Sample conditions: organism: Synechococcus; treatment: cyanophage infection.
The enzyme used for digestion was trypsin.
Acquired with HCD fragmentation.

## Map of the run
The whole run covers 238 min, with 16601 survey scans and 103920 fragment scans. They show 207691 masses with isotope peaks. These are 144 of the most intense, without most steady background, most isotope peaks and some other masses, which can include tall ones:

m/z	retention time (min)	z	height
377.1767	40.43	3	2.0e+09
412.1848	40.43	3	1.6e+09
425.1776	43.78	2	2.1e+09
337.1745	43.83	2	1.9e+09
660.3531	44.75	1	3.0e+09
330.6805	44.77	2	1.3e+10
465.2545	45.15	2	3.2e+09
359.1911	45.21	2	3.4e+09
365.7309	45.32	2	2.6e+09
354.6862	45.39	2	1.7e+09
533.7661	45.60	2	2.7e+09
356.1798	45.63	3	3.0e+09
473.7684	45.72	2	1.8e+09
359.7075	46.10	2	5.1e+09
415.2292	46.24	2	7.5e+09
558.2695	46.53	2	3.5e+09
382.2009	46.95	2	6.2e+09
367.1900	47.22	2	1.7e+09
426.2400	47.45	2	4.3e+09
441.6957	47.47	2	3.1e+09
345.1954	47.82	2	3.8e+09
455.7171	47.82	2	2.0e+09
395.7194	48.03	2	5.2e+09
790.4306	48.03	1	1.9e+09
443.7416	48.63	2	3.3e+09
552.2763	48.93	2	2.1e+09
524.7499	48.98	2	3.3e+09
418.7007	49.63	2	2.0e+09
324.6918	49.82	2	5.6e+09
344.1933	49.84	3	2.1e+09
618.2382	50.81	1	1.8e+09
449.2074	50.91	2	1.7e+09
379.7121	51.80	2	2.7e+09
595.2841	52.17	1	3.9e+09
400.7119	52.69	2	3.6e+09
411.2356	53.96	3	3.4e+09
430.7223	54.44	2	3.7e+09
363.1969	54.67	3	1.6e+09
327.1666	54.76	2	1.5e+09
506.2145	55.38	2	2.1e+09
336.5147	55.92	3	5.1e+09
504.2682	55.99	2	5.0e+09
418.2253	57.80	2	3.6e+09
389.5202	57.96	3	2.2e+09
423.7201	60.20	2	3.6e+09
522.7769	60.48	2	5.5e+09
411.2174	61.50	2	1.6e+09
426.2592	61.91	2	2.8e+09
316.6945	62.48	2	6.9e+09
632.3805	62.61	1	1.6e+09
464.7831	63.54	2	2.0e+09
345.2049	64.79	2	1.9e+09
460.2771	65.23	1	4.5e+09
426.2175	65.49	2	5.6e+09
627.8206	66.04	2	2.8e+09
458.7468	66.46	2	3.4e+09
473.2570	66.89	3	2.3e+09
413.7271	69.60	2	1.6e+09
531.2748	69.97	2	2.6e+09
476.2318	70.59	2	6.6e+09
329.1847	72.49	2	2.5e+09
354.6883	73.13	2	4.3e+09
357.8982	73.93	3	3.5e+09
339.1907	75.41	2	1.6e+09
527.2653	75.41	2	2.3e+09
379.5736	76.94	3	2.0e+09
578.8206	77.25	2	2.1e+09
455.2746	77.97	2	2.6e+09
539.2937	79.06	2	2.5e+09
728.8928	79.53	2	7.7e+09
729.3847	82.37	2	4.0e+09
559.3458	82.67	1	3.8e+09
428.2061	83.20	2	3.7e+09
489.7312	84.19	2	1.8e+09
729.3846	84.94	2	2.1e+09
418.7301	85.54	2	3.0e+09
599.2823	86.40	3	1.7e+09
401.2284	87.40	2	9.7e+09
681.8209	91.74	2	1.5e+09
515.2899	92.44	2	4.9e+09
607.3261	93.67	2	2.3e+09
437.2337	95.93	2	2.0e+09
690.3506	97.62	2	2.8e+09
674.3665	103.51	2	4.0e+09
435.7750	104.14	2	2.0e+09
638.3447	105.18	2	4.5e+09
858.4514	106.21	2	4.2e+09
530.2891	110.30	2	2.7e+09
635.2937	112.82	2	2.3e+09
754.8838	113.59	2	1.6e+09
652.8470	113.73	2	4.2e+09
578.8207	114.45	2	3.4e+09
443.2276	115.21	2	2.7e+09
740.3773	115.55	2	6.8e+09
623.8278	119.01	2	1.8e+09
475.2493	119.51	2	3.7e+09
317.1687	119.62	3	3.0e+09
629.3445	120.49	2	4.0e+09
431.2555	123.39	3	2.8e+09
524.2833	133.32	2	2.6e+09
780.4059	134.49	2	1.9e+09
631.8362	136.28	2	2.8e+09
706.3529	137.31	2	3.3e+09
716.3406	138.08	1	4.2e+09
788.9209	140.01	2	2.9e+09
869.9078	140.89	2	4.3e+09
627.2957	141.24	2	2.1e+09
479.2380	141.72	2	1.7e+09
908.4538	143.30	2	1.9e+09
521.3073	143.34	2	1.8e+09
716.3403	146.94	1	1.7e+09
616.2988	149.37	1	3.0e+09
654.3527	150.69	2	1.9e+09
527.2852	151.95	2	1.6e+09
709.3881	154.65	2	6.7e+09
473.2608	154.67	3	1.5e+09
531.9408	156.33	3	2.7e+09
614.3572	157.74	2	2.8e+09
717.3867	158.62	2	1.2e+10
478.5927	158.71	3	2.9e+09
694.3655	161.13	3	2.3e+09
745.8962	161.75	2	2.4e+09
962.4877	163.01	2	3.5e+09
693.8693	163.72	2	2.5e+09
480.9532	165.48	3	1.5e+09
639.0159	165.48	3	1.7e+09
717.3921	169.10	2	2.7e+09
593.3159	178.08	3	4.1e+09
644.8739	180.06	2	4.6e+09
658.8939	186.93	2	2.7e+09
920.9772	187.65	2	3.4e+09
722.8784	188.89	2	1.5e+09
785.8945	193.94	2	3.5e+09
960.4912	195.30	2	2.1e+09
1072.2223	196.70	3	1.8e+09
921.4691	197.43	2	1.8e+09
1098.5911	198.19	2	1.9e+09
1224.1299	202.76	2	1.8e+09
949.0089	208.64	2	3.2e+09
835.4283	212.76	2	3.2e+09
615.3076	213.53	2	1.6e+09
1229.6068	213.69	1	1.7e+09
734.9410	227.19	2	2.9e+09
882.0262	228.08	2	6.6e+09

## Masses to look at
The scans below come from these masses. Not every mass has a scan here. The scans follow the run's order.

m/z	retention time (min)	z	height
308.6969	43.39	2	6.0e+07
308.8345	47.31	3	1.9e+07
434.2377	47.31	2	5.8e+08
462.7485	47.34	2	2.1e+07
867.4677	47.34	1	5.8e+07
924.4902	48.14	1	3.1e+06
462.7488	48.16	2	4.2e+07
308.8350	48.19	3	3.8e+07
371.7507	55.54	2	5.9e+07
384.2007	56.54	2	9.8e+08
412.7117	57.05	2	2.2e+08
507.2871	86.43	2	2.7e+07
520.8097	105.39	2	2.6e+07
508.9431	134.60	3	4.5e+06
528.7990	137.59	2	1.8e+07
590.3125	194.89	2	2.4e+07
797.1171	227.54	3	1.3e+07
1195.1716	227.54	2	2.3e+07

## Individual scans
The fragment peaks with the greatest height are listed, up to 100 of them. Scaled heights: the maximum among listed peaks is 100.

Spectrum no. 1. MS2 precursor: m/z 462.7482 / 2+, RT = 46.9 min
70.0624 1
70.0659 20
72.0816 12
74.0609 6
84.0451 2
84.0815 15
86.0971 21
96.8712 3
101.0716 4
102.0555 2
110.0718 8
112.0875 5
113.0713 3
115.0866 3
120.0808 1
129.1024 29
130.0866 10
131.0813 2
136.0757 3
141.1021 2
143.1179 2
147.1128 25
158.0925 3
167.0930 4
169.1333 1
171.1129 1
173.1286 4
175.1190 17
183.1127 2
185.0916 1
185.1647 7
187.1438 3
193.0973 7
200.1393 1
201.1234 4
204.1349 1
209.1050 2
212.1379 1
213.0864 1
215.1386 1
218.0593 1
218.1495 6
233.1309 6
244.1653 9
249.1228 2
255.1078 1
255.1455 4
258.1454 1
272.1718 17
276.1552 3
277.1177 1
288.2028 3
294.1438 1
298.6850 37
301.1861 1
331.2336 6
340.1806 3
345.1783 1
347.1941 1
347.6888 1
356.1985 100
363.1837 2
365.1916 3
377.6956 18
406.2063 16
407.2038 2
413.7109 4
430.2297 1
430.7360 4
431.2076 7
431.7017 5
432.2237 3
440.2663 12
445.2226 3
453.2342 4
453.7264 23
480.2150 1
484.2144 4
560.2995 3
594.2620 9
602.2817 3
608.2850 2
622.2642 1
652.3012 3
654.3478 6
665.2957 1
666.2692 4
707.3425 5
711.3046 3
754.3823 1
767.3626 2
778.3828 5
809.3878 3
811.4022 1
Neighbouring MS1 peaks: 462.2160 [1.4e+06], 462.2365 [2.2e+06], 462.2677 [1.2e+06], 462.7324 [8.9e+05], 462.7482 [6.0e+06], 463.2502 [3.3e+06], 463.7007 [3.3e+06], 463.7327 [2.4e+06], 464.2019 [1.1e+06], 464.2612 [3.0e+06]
Annotation: [(147.1128, "y1 +K"), (218.1495, "y2 +A"), (331.2336, "y3 +L"), (560.2995, "y5 +ND"), (754.3823, "y6 +H[Carbamidomethyl]"), (377.6956, "y6++"), (811.4022, "y7 +G"), (406.2063, "y7++"), (171.1129, "b2 +LG"), (365.1916, "b3 +H[Carbamidomethyl]"), (594.2620, "b5 +ND"), (707.3425, "b6 +L"), (778.3828, "b7 +A"), (129.1024, "y1-H2O"), (130.0866, "y1-NH3"), (200.1393, "y2-H2O"), (201.1234, "y2-NH3"), (143.1179, "a2"), (84.0815, "K-NH3 immonium"), (86.0971, "L/I immonium"), (110.0718, "H immonium")]
Peptide call: LGH[Carbamidomethyl]NDLAK
Estimated probability: 0.90

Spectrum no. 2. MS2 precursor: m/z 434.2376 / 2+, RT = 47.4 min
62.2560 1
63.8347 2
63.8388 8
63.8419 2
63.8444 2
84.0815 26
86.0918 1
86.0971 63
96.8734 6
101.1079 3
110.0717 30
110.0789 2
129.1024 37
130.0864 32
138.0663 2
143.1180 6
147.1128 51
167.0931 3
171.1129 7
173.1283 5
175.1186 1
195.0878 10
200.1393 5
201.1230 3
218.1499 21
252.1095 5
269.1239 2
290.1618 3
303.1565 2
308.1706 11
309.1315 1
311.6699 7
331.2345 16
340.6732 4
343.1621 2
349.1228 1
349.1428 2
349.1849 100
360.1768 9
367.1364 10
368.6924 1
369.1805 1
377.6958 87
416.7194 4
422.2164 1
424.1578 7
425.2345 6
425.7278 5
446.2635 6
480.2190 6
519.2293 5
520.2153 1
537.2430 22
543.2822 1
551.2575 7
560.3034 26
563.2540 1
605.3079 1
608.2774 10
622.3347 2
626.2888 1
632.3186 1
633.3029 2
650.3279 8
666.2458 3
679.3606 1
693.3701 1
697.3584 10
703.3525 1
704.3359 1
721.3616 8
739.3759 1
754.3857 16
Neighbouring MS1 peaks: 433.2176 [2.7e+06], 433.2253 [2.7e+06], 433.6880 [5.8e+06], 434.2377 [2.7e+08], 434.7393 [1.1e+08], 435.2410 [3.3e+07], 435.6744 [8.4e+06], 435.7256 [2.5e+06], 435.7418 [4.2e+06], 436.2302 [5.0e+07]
Relative to scan 1, the neutral mass is about 57.02 Da lighter. The peaks in common include that scan's b2, y1, y2, y3 and y5. Shifted by that mass: that scan's b3 to 308.1706, b5 to 537.2430, b6 to 650.3279, b7 to 721.3616, y6 to 697.3584.
Annotation: [(147.1128, "y1 +K"), (218.1499, "y2 +A"), (331.2345, "y3 +L"), (446.2635, "y4 +D"), (560.3034, "y5 +N"), (697.3584, "y6 +H"), (349.1849, "y6++"), (754.3857, "y7 +G"), (377.6958, "y7++"), (171.1129, "b2 +LG"), (308.1706, "b3 +H"), (422.2164, "b4 +N"), (537.2430, "b5 +D"), (269.1239, "b5++"), (650.3279, "b6 +L"), (721.3616, "b7 +A"), (129.1024, "y1-H2O"), (130.0864, "y1-NH3"), (200.1393, "y2-H2O"), (201.1230, "y2-NH3"), (543.2822, "y5-NH3"), (679.3606, "y6-H2O"), (340.6732, "y6-NH3++"), (368.6924, "y7-H2O++"), (369.1805, "y7-NH3++"), (290.1618, "b3-H2O"), (519.2293, "b5-H2O"), (520.2153, "b5-NH3"), (632.3186, "b6-H2O"), (633.3029, "b6-NH3"), (703.3525, "b7-H2O"), (704.3359, "b7-NH3"), (143.1180, "a2"), (622.3347, "a6"), (693.3701, "a7"), (425.2345, "precursor-H2O++"), (425.7278, "precursor-NH3++"), (167.0931, "GH-CO internal"), (195.0878, "GH internal"), (252.1095, "HN internal"), (309.1315, "GHN internal"), (343.1621, "NDL internal"), (367.1364, "HND internal"), (424.1578, "GHND internal"), (480.2190, "HNDL internal"), (84.0815, "K-NH3 immonium"), (86.0971, "L/I immonium"), (101.1079, "K immonium"), (110.0717, "H immonium")]
Peptide call: LGHNDLAK
Estimated probability: 0.99

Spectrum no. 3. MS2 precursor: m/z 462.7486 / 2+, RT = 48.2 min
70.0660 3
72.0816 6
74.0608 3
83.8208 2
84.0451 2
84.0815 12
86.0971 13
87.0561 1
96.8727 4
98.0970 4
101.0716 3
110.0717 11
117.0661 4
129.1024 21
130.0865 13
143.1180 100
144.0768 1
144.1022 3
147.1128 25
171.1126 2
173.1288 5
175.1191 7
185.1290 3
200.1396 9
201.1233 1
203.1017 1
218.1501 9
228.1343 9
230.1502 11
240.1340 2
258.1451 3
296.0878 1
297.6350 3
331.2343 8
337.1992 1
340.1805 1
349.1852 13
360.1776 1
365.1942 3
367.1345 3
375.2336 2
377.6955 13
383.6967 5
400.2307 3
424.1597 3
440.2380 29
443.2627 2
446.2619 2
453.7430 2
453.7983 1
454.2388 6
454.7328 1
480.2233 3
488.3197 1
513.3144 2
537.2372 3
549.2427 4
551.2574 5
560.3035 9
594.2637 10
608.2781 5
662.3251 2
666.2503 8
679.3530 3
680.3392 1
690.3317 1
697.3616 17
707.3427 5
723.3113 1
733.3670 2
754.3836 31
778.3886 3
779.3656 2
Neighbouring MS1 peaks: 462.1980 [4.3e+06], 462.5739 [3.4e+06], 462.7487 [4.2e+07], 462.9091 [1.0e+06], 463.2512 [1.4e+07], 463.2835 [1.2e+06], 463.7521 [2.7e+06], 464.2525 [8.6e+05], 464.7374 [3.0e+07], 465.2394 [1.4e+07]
Same precursor as scan 1. A modification may sit on another residue here, which would move the fragments between the two sites. Recurring here: that scan's b3, b5, b6, b7, y1, y2, y3 and y5.
Annotation: [(147.1128, "y1 +K"), (218.1501, "y2 +A"), (331.2343, "y3 +L"), (446.2619, "y4 +D"), (560.3035, "y5 +N"), (697.3616, "y6 +H"), (349.1852, "y6++"), (754.3836, "y7 +G"), (377.6955, "y7++"), (171.1126, "b1 +[Carbamidomethyl]-L"), (228.1343, "b2 +G"), (365.1942, "b3 +H"), (594.2637, "b5 +ND"), (297.6350, "b5++"), (707.3427, "b6 +L"), (778.3886, "b7 +A"), (129.1024, "y1-H2O"), (130.0865, "y1-NH3"), (201.1233, "y2-NH3"), (679.3530, "y6-H2O"), (680.3392, "y6-NH3"), (340.1805, "y6-H2O++"), (143.1180, "a1"), (200.1396, "a2"), (337.1992, "a3"), (453.7430, "precursor-H2O++"), (454.2388, "precursor-NH3++"), (185.1290, "LA internal"), (367.1345, "HND internal"), (424.1597, "GHND internal"), (480.2233, "HNDL internal"), (84.0815, "K-NH3 immonium"), (86.0971, "L/I immonium"), (87.0561, "N immonium"), (110.0717, "H immonium")]
Peptide call: [Carbamidomethyl]-LGHNDLAK
Estimated probability: 0.85

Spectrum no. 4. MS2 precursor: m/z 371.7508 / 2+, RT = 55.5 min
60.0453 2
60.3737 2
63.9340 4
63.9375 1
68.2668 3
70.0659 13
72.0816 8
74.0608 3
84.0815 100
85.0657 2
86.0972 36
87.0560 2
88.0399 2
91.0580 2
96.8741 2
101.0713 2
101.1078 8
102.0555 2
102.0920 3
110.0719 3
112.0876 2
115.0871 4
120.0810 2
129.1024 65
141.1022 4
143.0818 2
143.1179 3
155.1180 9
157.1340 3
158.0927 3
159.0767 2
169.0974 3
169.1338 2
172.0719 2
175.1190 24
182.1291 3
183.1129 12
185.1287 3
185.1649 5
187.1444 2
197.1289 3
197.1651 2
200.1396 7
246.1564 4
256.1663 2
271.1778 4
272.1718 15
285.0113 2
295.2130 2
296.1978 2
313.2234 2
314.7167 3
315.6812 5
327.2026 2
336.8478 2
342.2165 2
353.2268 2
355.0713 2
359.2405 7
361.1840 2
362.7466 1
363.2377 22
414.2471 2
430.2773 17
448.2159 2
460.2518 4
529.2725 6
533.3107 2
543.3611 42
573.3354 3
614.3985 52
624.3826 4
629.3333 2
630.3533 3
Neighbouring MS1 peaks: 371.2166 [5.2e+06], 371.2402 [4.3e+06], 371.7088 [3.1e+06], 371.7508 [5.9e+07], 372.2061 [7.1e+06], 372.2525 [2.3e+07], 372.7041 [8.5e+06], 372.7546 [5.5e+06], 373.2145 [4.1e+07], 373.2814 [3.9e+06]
Annotation: [(175.1190, "y1 +R"), (359.2405, "y3 +AL"), (430.2773, "y4 +A"), (543.3611, "y5 +L"), (614.3985, "y6 +A"), (200.1396, "b2 +KA"), (313.2234, "b3 +L"), (158.0927, "y1-NH3"), (271.1778, "y2-NH3"), (342.2165, "y3-NH3"), (182.1291, "b2-H2O"), (183.1129, "b2-NH3"), (295.2130, "b3-H2O"), (296.1978, "b3-NH3"), (101.1078, "a1"), (362.7466, "precursor-H2O++"), (363.2377, "precursor-NH3++"), (115.0871, "AA-CO internal"), (143.0818, "AA internal"), (157.1340, "AL-CO internal"), (185.1287, "AL internal"), (256.1663, "ALA internal"), (327.2026, "ALAA internal"), (84.0815, "K-NH3 immonium"), (86.0972, "L/I immonium"), (112.0876, "R-NH3 immonium")]
Peptide call: KALAALR
Estimated probability: 0.99

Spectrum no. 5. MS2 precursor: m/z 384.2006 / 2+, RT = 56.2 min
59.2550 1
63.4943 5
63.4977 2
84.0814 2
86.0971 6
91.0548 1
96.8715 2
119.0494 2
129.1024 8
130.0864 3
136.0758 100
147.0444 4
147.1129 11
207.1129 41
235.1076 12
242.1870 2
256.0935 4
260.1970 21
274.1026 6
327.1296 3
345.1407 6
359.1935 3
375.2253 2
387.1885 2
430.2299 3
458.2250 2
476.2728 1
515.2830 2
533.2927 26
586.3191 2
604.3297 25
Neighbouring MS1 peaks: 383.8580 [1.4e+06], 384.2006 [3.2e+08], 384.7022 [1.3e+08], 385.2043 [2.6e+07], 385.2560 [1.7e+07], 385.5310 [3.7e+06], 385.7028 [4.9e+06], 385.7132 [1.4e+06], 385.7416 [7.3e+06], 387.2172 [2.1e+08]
Annotation: [(147.1129, "y1 +K"), (260.1970, "y2 +I"), (375.2253, "y3 +D"), (476.2728, "y4 +T"), (533.2927, "y5 +G"), (604.3297, "y6 +A"), (235.1076, "b2 +YA"), (129.1024, "y1-H2O"), (130.0864, "y1-NH3"), (242.1870, "y2-H2O"), (515.2830, "y5-H2O"), (586.3191, "y6-H2O"), (207.1129, "a2"), (256.0935, "GTD-H2O internal"), (274.1026, "GTD internal"), (345.1407, "AGTD internal"), (387.1885, "GTDI internal"), (84.0814, "K-NH3 immonium"), (86.0971, "L/I immonium"), (136.0758, "Y immonium")]
Peptide call: YAGTDIK
Estimated probability: 0.99

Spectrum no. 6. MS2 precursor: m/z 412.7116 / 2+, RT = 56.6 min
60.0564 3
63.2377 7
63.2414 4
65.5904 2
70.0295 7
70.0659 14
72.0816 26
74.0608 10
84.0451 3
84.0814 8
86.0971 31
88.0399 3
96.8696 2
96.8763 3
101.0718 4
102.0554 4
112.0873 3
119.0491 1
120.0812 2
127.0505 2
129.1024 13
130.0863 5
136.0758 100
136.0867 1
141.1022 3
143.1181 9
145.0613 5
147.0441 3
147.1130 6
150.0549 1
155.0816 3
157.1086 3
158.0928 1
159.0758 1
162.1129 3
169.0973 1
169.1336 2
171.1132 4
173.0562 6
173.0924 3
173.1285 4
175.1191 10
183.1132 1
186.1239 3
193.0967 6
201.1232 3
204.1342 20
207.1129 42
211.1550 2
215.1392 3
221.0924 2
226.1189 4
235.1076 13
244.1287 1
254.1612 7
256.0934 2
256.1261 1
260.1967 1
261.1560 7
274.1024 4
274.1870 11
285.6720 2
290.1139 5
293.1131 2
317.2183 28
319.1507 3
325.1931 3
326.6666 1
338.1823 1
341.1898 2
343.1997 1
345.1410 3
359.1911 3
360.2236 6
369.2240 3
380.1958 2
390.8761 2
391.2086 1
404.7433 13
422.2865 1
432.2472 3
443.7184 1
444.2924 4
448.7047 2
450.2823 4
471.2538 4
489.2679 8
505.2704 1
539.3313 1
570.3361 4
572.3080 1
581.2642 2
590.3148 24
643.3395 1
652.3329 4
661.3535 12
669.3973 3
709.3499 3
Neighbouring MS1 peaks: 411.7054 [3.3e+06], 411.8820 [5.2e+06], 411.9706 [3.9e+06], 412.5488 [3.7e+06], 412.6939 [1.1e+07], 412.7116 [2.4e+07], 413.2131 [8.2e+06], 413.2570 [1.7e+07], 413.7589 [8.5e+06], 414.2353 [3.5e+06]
Annotation: [(147.1130, "y1 +K"), (260.1967, "y2 +I"), (432.2472, "y3 +D[Carbamidomethyl]"), (590.3148, "y5 +GT"), (661.3535, "y6 +A"), (235.1076, "b2 +YA"), (129.1024, "y1-H2O"), (130.0863, "y1-NH3"), (572.3080, "y5-H2O"), (643.3395, "y6-H2O"), (207.1129, "a2"), (74.0608, "T immonium"), (84.0814, "K-NH3 immonium"), (86.0971, "L/I immonium"), (136.0758, "Y immonium")]
Peptide call: YAGTD[Carbamidomethyl]IK
Estimated probability: 0.45
Other contenders: YAGTDIK[Carbamidomethyl], probability 0.05
Too few site-determining ions to place the modification firmly.

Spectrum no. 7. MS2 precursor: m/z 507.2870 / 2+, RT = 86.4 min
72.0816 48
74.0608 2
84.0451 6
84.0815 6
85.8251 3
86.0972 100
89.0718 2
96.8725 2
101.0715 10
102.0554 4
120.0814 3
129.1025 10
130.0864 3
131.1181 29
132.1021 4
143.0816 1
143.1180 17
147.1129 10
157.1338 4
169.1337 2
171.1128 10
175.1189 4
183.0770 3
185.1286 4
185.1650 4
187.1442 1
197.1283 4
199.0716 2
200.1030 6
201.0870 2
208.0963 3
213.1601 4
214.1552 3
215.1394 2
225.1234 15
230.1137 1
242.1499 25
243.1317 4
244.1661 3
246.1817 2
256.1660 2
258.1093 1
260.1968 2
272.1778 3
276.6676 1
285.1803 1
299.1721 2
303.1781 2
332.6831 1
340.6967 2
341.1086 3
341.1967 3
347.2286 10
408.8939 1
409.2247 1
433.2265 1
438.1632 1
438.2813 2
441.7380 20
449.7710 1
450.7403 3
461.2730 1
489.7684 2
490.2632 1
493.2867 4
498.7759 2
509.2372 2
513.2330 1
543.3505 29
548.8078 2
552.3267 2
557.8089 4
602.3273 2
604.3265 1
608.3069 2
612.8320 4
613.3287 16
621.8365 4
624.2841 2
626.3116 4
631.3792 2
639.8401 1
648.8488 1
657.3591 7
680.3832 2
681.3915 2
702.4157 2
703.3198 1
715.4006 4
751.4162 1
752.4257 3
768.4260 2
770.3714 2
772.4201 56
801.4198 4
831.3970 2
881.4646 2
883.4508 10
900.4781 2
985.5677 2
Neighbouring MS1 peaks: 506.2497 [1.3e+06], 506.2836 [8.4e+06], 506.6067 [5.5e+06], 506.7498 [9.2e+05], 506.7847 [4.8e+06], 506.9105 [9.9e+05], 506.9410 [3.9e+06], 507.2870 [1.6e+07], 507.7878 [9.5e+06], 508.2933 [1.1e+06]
Annotation: [(147.1129, "y1 +K"), (260.1968, "y2 +L"), (347.2286, "y3 +S"), (543.3505, "y5 +PV"), (272.1778, "y5++"), (715.4006, "y7 +GD"), (772.4201, "y8 +G"), (900.4781, "y9 +Q"), (450.7403, "y9++"), (242.1499, "b2 +LQ"), (299.1721, "b3 +G"), (129.1025, "y1-H2O"), (130.0864, "y1-NH3"), (883.4508, "y9-NH3"), (441.7380, "y9-H2O++"), (225.1234, "b2-NH3"), (214.1552, "a2"), (498.7759, "precursor-NH3++"), (169.1337, "PV-CO internal"), (197.1283, "PV internal"), (72.0816, "V immonium"), (84.0451, "Q-NH3 immonium"), (84.0815, "K-NH3 immonium"), (86.0972, "L/I immonium"), (101.0715, "Q immonium")]
Peptide call: LQGGDPVSLK
Estimated probability: 0.99

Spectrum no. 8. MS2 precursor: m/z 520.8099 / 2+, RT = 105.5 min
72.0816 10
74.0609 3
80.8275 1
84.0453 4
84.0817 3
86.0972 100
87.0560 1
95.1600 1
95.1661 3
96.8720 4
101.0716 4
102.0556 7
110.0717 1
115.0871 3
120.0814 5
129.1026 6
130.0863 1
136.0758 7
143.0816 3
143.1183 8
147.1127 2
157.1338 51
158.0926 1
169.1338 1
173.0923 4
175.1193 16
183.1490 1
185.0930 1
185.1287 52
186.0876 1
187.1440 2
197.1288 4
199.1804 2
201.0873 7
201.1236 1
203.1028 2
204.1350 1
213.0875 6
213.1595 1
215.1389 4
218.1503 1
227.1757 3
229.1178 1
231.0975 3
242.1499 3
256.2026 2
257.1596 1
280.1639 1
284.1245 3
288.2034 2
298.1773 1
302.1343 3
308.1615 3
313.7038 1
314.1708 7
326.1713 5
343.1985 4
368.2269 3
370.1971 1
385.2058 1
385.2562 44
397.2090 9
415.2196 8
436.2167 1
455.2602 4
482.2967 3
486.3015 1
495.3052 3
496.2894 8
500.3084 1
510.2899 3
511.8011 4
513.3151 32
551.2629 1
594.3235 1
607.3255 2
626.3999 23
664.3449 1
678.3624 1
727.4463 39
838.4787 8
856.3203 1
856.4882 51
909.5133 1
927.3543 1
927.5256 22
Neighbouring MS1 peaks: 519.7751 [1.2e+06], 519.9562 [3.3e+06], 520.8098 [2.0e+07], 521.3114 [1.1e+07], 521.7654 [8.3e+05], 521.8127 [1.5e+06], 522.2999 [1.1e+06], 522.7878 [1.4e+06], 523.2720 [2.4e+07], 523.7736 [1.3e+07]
Annotation: [(175.1193, "y1 +R"), (288.2034, "y2 +L"), (385.2562, "y3 +P"), (513.3151, "y4 +Q"), (257.1596, "y4++"), (626.3999, "y5 +I"), (313.7038, "y5++"), (727.4463, "y6 +T"), (856.4882, "y7 +E"), (927.5256, "y8 +A"), (185.1287, "b2 +LA"), (314.1708, "b3 +E"), (415.2196, "b4 +T"), (158.0926, "y1-NH3"), (368.2269, "y3-NH3"), (495.3052, "y4-H2O"), (496.2894, "y4-NH3"), (838.4787, "y7-H2O"), (909.5133, "y8-H2O"), (455.2602, "y8-H2O++"), (397.2090, "b4-H2O"), (510.2899, "b5-H2O"), (157.1338, "a2"), (511.8011, "precursor-H2O++"), (173.0923, "AE-CO internal"), (187.1440, "TI-CO internal"), (197.1288, "TI-H2O internal"), (201.0873, "AE internal"), (203.1028, "ET-CO internal"), (213.0875, "ET-H2O internal"), (215.1389, "TI internal"), (231.0975, "ET internal"), (242.1499, "IQ internal"), (284.1245, "AET-H2O internal"), (302.1343, "AET internal"), (343.1985, "TIQ internal"), (74.0609, "T immonium"), (84.0453, "E-H2O immonium"), (86.0972, "L/I immonium"), (101.0716, "Q immonium"), (102.0556, "E immonium")]
Peptide call: LAETIQPLR
Estimated probability: 0.99

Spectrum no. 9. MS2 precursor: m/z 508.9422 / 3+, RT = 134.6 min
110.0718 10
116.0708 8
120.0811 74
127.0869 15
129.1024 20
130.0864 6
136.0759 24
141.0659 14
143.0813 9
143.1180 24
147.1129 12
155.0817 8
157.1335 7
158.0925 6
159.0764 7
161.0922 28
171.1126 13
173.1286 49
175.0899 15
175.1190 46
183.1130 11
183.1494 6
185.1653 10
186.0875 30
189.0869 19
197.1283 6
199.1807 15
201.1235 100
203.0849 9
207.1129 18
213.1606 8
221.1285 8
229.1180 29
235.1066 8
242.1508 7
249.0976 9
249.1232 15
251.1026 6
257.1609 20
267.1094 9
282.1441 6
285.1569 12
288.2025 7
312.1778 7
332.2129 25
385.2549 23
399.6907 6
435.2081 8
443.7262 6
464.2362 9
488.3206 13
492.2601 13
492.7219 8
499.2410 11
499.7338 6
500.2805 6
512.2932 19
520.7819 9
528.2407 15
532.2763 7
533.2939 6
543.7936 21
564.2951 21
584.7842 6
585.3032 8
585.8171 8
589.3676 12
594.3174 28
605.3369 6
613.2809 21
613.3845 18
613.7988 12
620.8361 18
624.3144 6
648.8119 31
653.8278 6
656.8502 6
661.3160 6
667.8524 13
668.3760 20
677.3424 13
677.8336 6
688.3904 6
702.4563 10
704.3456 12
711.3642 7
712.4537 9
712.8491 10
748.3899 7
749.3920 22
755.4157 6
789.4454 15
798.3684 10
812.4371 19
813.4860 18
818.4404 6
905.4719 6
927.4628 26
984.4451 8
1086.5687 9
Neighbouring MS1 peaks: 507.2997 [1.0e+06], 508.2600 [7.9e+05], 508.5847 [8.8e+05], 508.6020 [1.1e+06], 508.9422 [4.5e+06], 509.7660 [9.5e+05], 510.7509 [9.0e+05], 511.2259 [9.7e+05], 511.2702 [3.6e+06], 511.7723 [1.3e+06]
Annotation: [(175.1190, "y1 +R"), (312.1778, "y2 +H"), (512.2932, "y4 +SL"), (755.4157, "y7 +SGV"), (812.4371, "y8 +G"), (927.4628, "y9 +D"), (464.2362, "y9++"), (520.7819, "y10++ +L"), (564.2951, "y11++ +S"), (620.8361, "y12++ +L"), (186.0875, "b3 +GGA"), (285.1569, "b4 +V"), (158.0925, "a3"), (257.1609, "a4"), (110.0718, "H immonium")]
Peptide call: GGAVLSLDGSGVSLHR
Estimated probability: 0.99

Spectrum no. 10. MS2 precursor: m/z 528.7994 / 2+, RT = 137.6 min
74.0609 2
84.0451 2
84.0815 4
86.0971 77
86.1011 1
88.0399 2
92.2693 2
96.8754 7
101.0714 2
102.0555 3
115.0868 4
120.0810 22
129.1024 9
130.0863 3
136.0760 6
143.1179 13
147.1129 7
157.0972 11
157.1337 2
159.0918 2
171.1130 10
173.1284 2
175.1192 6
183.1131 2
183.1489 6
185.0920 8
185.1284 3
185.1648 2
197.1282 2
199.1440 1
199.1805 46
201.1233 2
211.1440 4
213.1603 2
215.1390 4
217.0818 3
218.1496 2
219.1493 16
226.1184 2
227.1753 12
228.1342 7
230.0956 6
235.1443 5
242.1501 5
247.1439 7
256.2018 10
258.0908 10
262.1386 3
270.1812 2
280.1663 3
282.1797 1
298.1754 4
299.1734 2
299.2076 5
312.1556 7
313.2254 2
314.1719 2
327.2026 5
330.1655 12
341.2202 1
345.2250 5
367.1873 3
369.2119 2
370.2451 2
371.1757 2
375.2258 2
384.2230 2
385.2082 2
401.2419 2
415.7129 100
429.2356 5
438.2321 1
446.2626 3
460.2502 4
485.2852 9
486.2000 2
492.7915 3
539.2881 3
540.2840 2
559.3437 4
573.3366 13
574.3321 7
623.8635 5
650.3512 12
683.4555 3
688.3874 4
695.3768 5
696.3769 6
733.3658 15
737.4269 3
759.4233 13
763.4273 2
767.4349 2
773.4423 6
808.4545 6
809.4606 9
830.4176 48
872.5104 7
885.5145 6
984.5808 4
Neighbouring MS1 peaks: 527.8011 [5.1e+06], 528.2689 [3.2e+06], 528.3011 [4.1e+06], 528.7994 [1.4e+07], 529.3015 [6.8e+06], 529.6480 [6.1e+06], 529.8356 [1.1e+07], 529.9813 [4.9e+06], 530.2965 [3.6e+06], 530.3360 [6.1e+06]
Annotation: [(147.1129, "y1 +K"), (262.1386, "y2 +D"), (375.2258, "y3 +I"), (446.2626, "y4 +A"), (559.3437, "y5 +L"), (688.3874, "y6 +E"), (759.4233, "y7 +A"), (872.5104, "y8 +L"), (485.2852, "y9++ +P"), (185.0920, "b2 +SP"), (298.1754, "b3 +L"), (369.2119, "b4 +A"), (129.1024, "y1-H2O"), (130.0863, "y1-NH3"), (429.2356, "y4-NH3"), (280.1663, "b3-H2O"), (157.0972, "a2"), (270.1812, "a3"), (341.2202, "a4"), (282.1797, "PLA internal"), (314.1719, "LAE internal"), (385.2082, "AELA internal"), (84.0451, "E-H2O immonium"), (84.0815, "K-NH3 immonium"), (86.0971, "L/I immonium"), (88.0399, "D immonium"), (102.0555, "E immonium")]
Peptide call: SPLAELAIDK
Estimated probability: 0.99

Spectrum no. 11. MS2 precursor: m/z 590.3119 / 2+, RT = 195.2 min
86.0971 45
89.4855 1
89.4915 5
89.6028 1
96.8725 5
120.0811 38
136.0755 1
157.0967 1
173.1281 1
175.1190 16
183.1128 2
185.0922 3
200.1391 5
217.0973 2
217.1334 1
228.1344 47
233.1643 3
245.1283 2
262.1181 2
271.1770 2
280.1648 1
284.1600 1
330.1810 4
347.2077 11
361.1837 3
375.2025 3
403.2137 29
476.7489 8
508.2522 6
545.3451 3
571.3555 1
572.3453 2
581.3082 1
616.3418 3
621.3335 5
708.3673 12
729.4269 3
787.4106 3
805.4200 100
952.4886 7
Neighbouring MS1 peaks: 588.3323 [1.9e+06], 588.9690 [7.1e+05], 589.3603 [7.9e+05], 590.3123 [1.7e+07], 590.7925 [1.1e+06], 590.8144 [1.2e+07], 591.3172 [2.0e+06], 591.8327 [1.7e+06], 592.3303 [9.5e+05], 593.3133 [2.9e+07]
Annotation: [(175.1190, "y1 +R"), (361.1837, "y3 +AD"), (508.2522, "y4 +F"), (621.3335, "y5 +L"), (708.3673, "y6 +S"), (805.4200, "y7 +P"), (403.2137, "y7++"), (952.4886, "y8 +F"), (476.7489, "y8++"), (228.1344, "b3 +GGL"), (375.2025, "b4 +F"), (787.4106, "y7-H2O"), (200.1391, "a3"), (347.2077, "a4"), (581.3082, "precursor-H2O++"), (157.0967, "PS-CO internal"), (185.0922, "PS internal"), (217.1334, "FP-CO internal"), (245.1283, "FP internal"), (86.0971, "L/I immonium"), (120.0811, "F immonium")]
Peptide call: GGLFPSLFADR
Estimated probability: 0.99

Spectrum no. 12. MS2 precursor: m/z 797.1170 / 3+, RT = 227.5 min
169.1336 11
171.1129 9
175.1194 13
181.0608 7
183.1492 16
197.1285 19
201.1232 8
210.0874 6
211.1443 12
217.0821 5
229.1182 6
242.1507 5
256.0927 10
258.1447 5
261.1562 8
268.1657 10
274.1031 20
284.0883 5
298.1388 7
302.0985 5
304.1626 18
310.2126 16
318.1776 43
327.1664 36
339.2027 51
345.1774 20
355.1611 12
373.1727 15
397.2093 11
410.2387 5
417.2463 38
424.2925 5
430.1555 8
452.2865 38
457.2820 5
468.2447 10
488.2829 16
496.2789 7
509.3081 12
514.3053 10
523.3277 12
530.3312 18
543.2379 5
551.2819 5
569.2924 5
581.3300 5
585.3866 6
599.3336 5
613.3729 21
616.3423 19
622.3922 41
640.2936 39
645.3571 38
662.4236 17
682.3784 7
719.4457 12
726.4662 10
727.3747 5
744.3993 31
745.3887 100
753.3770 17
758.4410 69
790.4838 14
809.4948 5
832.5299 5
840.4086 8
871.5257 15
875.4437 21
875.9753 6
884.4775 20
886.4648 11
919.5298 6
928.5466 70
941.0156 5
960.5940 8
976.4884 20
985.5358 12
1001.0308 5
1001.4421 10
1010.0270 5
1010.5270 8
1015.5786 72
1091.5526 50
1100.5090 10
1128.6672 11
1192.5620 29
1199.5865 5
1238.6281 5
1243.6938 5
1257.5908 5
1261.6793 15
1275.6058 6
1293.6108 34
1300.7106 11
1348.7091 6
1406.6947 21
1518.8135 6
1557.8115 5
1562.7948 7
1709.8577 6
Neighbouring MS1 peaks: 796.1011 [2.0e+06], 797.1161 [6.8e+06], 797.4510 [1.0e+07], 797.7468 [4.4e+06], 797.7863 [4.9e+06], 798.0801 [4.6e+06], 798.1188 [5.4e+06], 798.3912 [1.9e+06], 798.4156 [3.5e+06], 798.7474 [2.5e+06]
Annotation: [(261.1562, "y2 +NK"), (318.1776, "y3 +G"), (417.2463, "y4 +V"), (530.3312, "y5 +L"), (645.3571, "y6 +D"), (758.4410, "y7 +I"), (871.5257, "y8 +I"), (928.5466, "y9 +G"), (1015.5786, "y10 +S"), (1128.6672, "y11 +L"), (1243.6938, "y12 +D"), (1300.7106, "y13 +G"), (1557.8115, "y16 +GAE"), (884.4775, "y18++ +PI"), (941.0156, "y19++ +L"), (171.1129, "b2 +AV"), (268.1657, "b3 +P"), (509.3081, "b5 +IQ"), (622.3922, "b6 +L"), (719.4457, "b7 +P"), (832.5299, "b8 +I"), (960.5940, "b10 +GA"), (1261.6793, "b13 +EGD"), (1518.8135, "b16 +LSG"), (242.1507, "IGA internal"), (258.1447, "LSG internal"), (284.0883, "EGD-H2O internal"), (302.0985, "EGD internal"), (310.2126, "VPI internal"), (339.2027, "PIQ internal"), (373.1727, "GDLS internal"), (452.2865, "PIQL internal"), (468.2447, "PIGAE internal"), (662.4236, "PIQLPI internal")]
Peptide call: AVPIQLPIGAEGDLSGIIDLVGNK
Estimated probability: 0.99

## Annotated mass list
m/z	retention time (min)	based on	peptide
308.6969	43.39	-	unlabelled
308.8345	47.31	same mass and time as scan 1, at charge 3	LGH[Carbamidomethyl]NDLAK
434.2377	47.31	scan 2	LGHNDLAK
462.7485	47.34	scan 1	LGH[Carbamidomethyl]NDLAK
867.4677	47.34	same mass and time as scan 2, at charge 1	LGHNDLAK
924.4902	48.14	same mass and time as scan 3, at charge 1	[Carbamidomethyl]-LGHNDLAK
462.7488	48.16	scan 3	[Carbamidomethyl]-LGHNDLAK
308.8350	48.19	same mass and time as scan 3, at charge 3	[Carbamidomethyl]-LGHNDLAK
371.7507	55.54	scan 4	KALAALR
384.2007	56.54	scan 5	YAGTDIK
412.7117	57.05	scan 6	YAGTD[Carbamidomethyl]IK (only a guess)
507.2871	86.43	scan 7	LQGGDPVSLK
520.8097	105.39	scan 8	LAETIQPLR
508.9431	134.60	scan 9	GGAVLSLDGSGVSLHR
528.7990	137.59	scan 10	SPLAELAIDK
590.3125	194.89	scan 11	GGLFPSLFADR
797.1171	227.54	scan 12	AVPIQLPIGAEGDLSGIIDLVGNK
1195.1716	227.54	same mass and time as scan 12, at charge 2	AVPIQLPIGAEGDLSGIIDLVGNK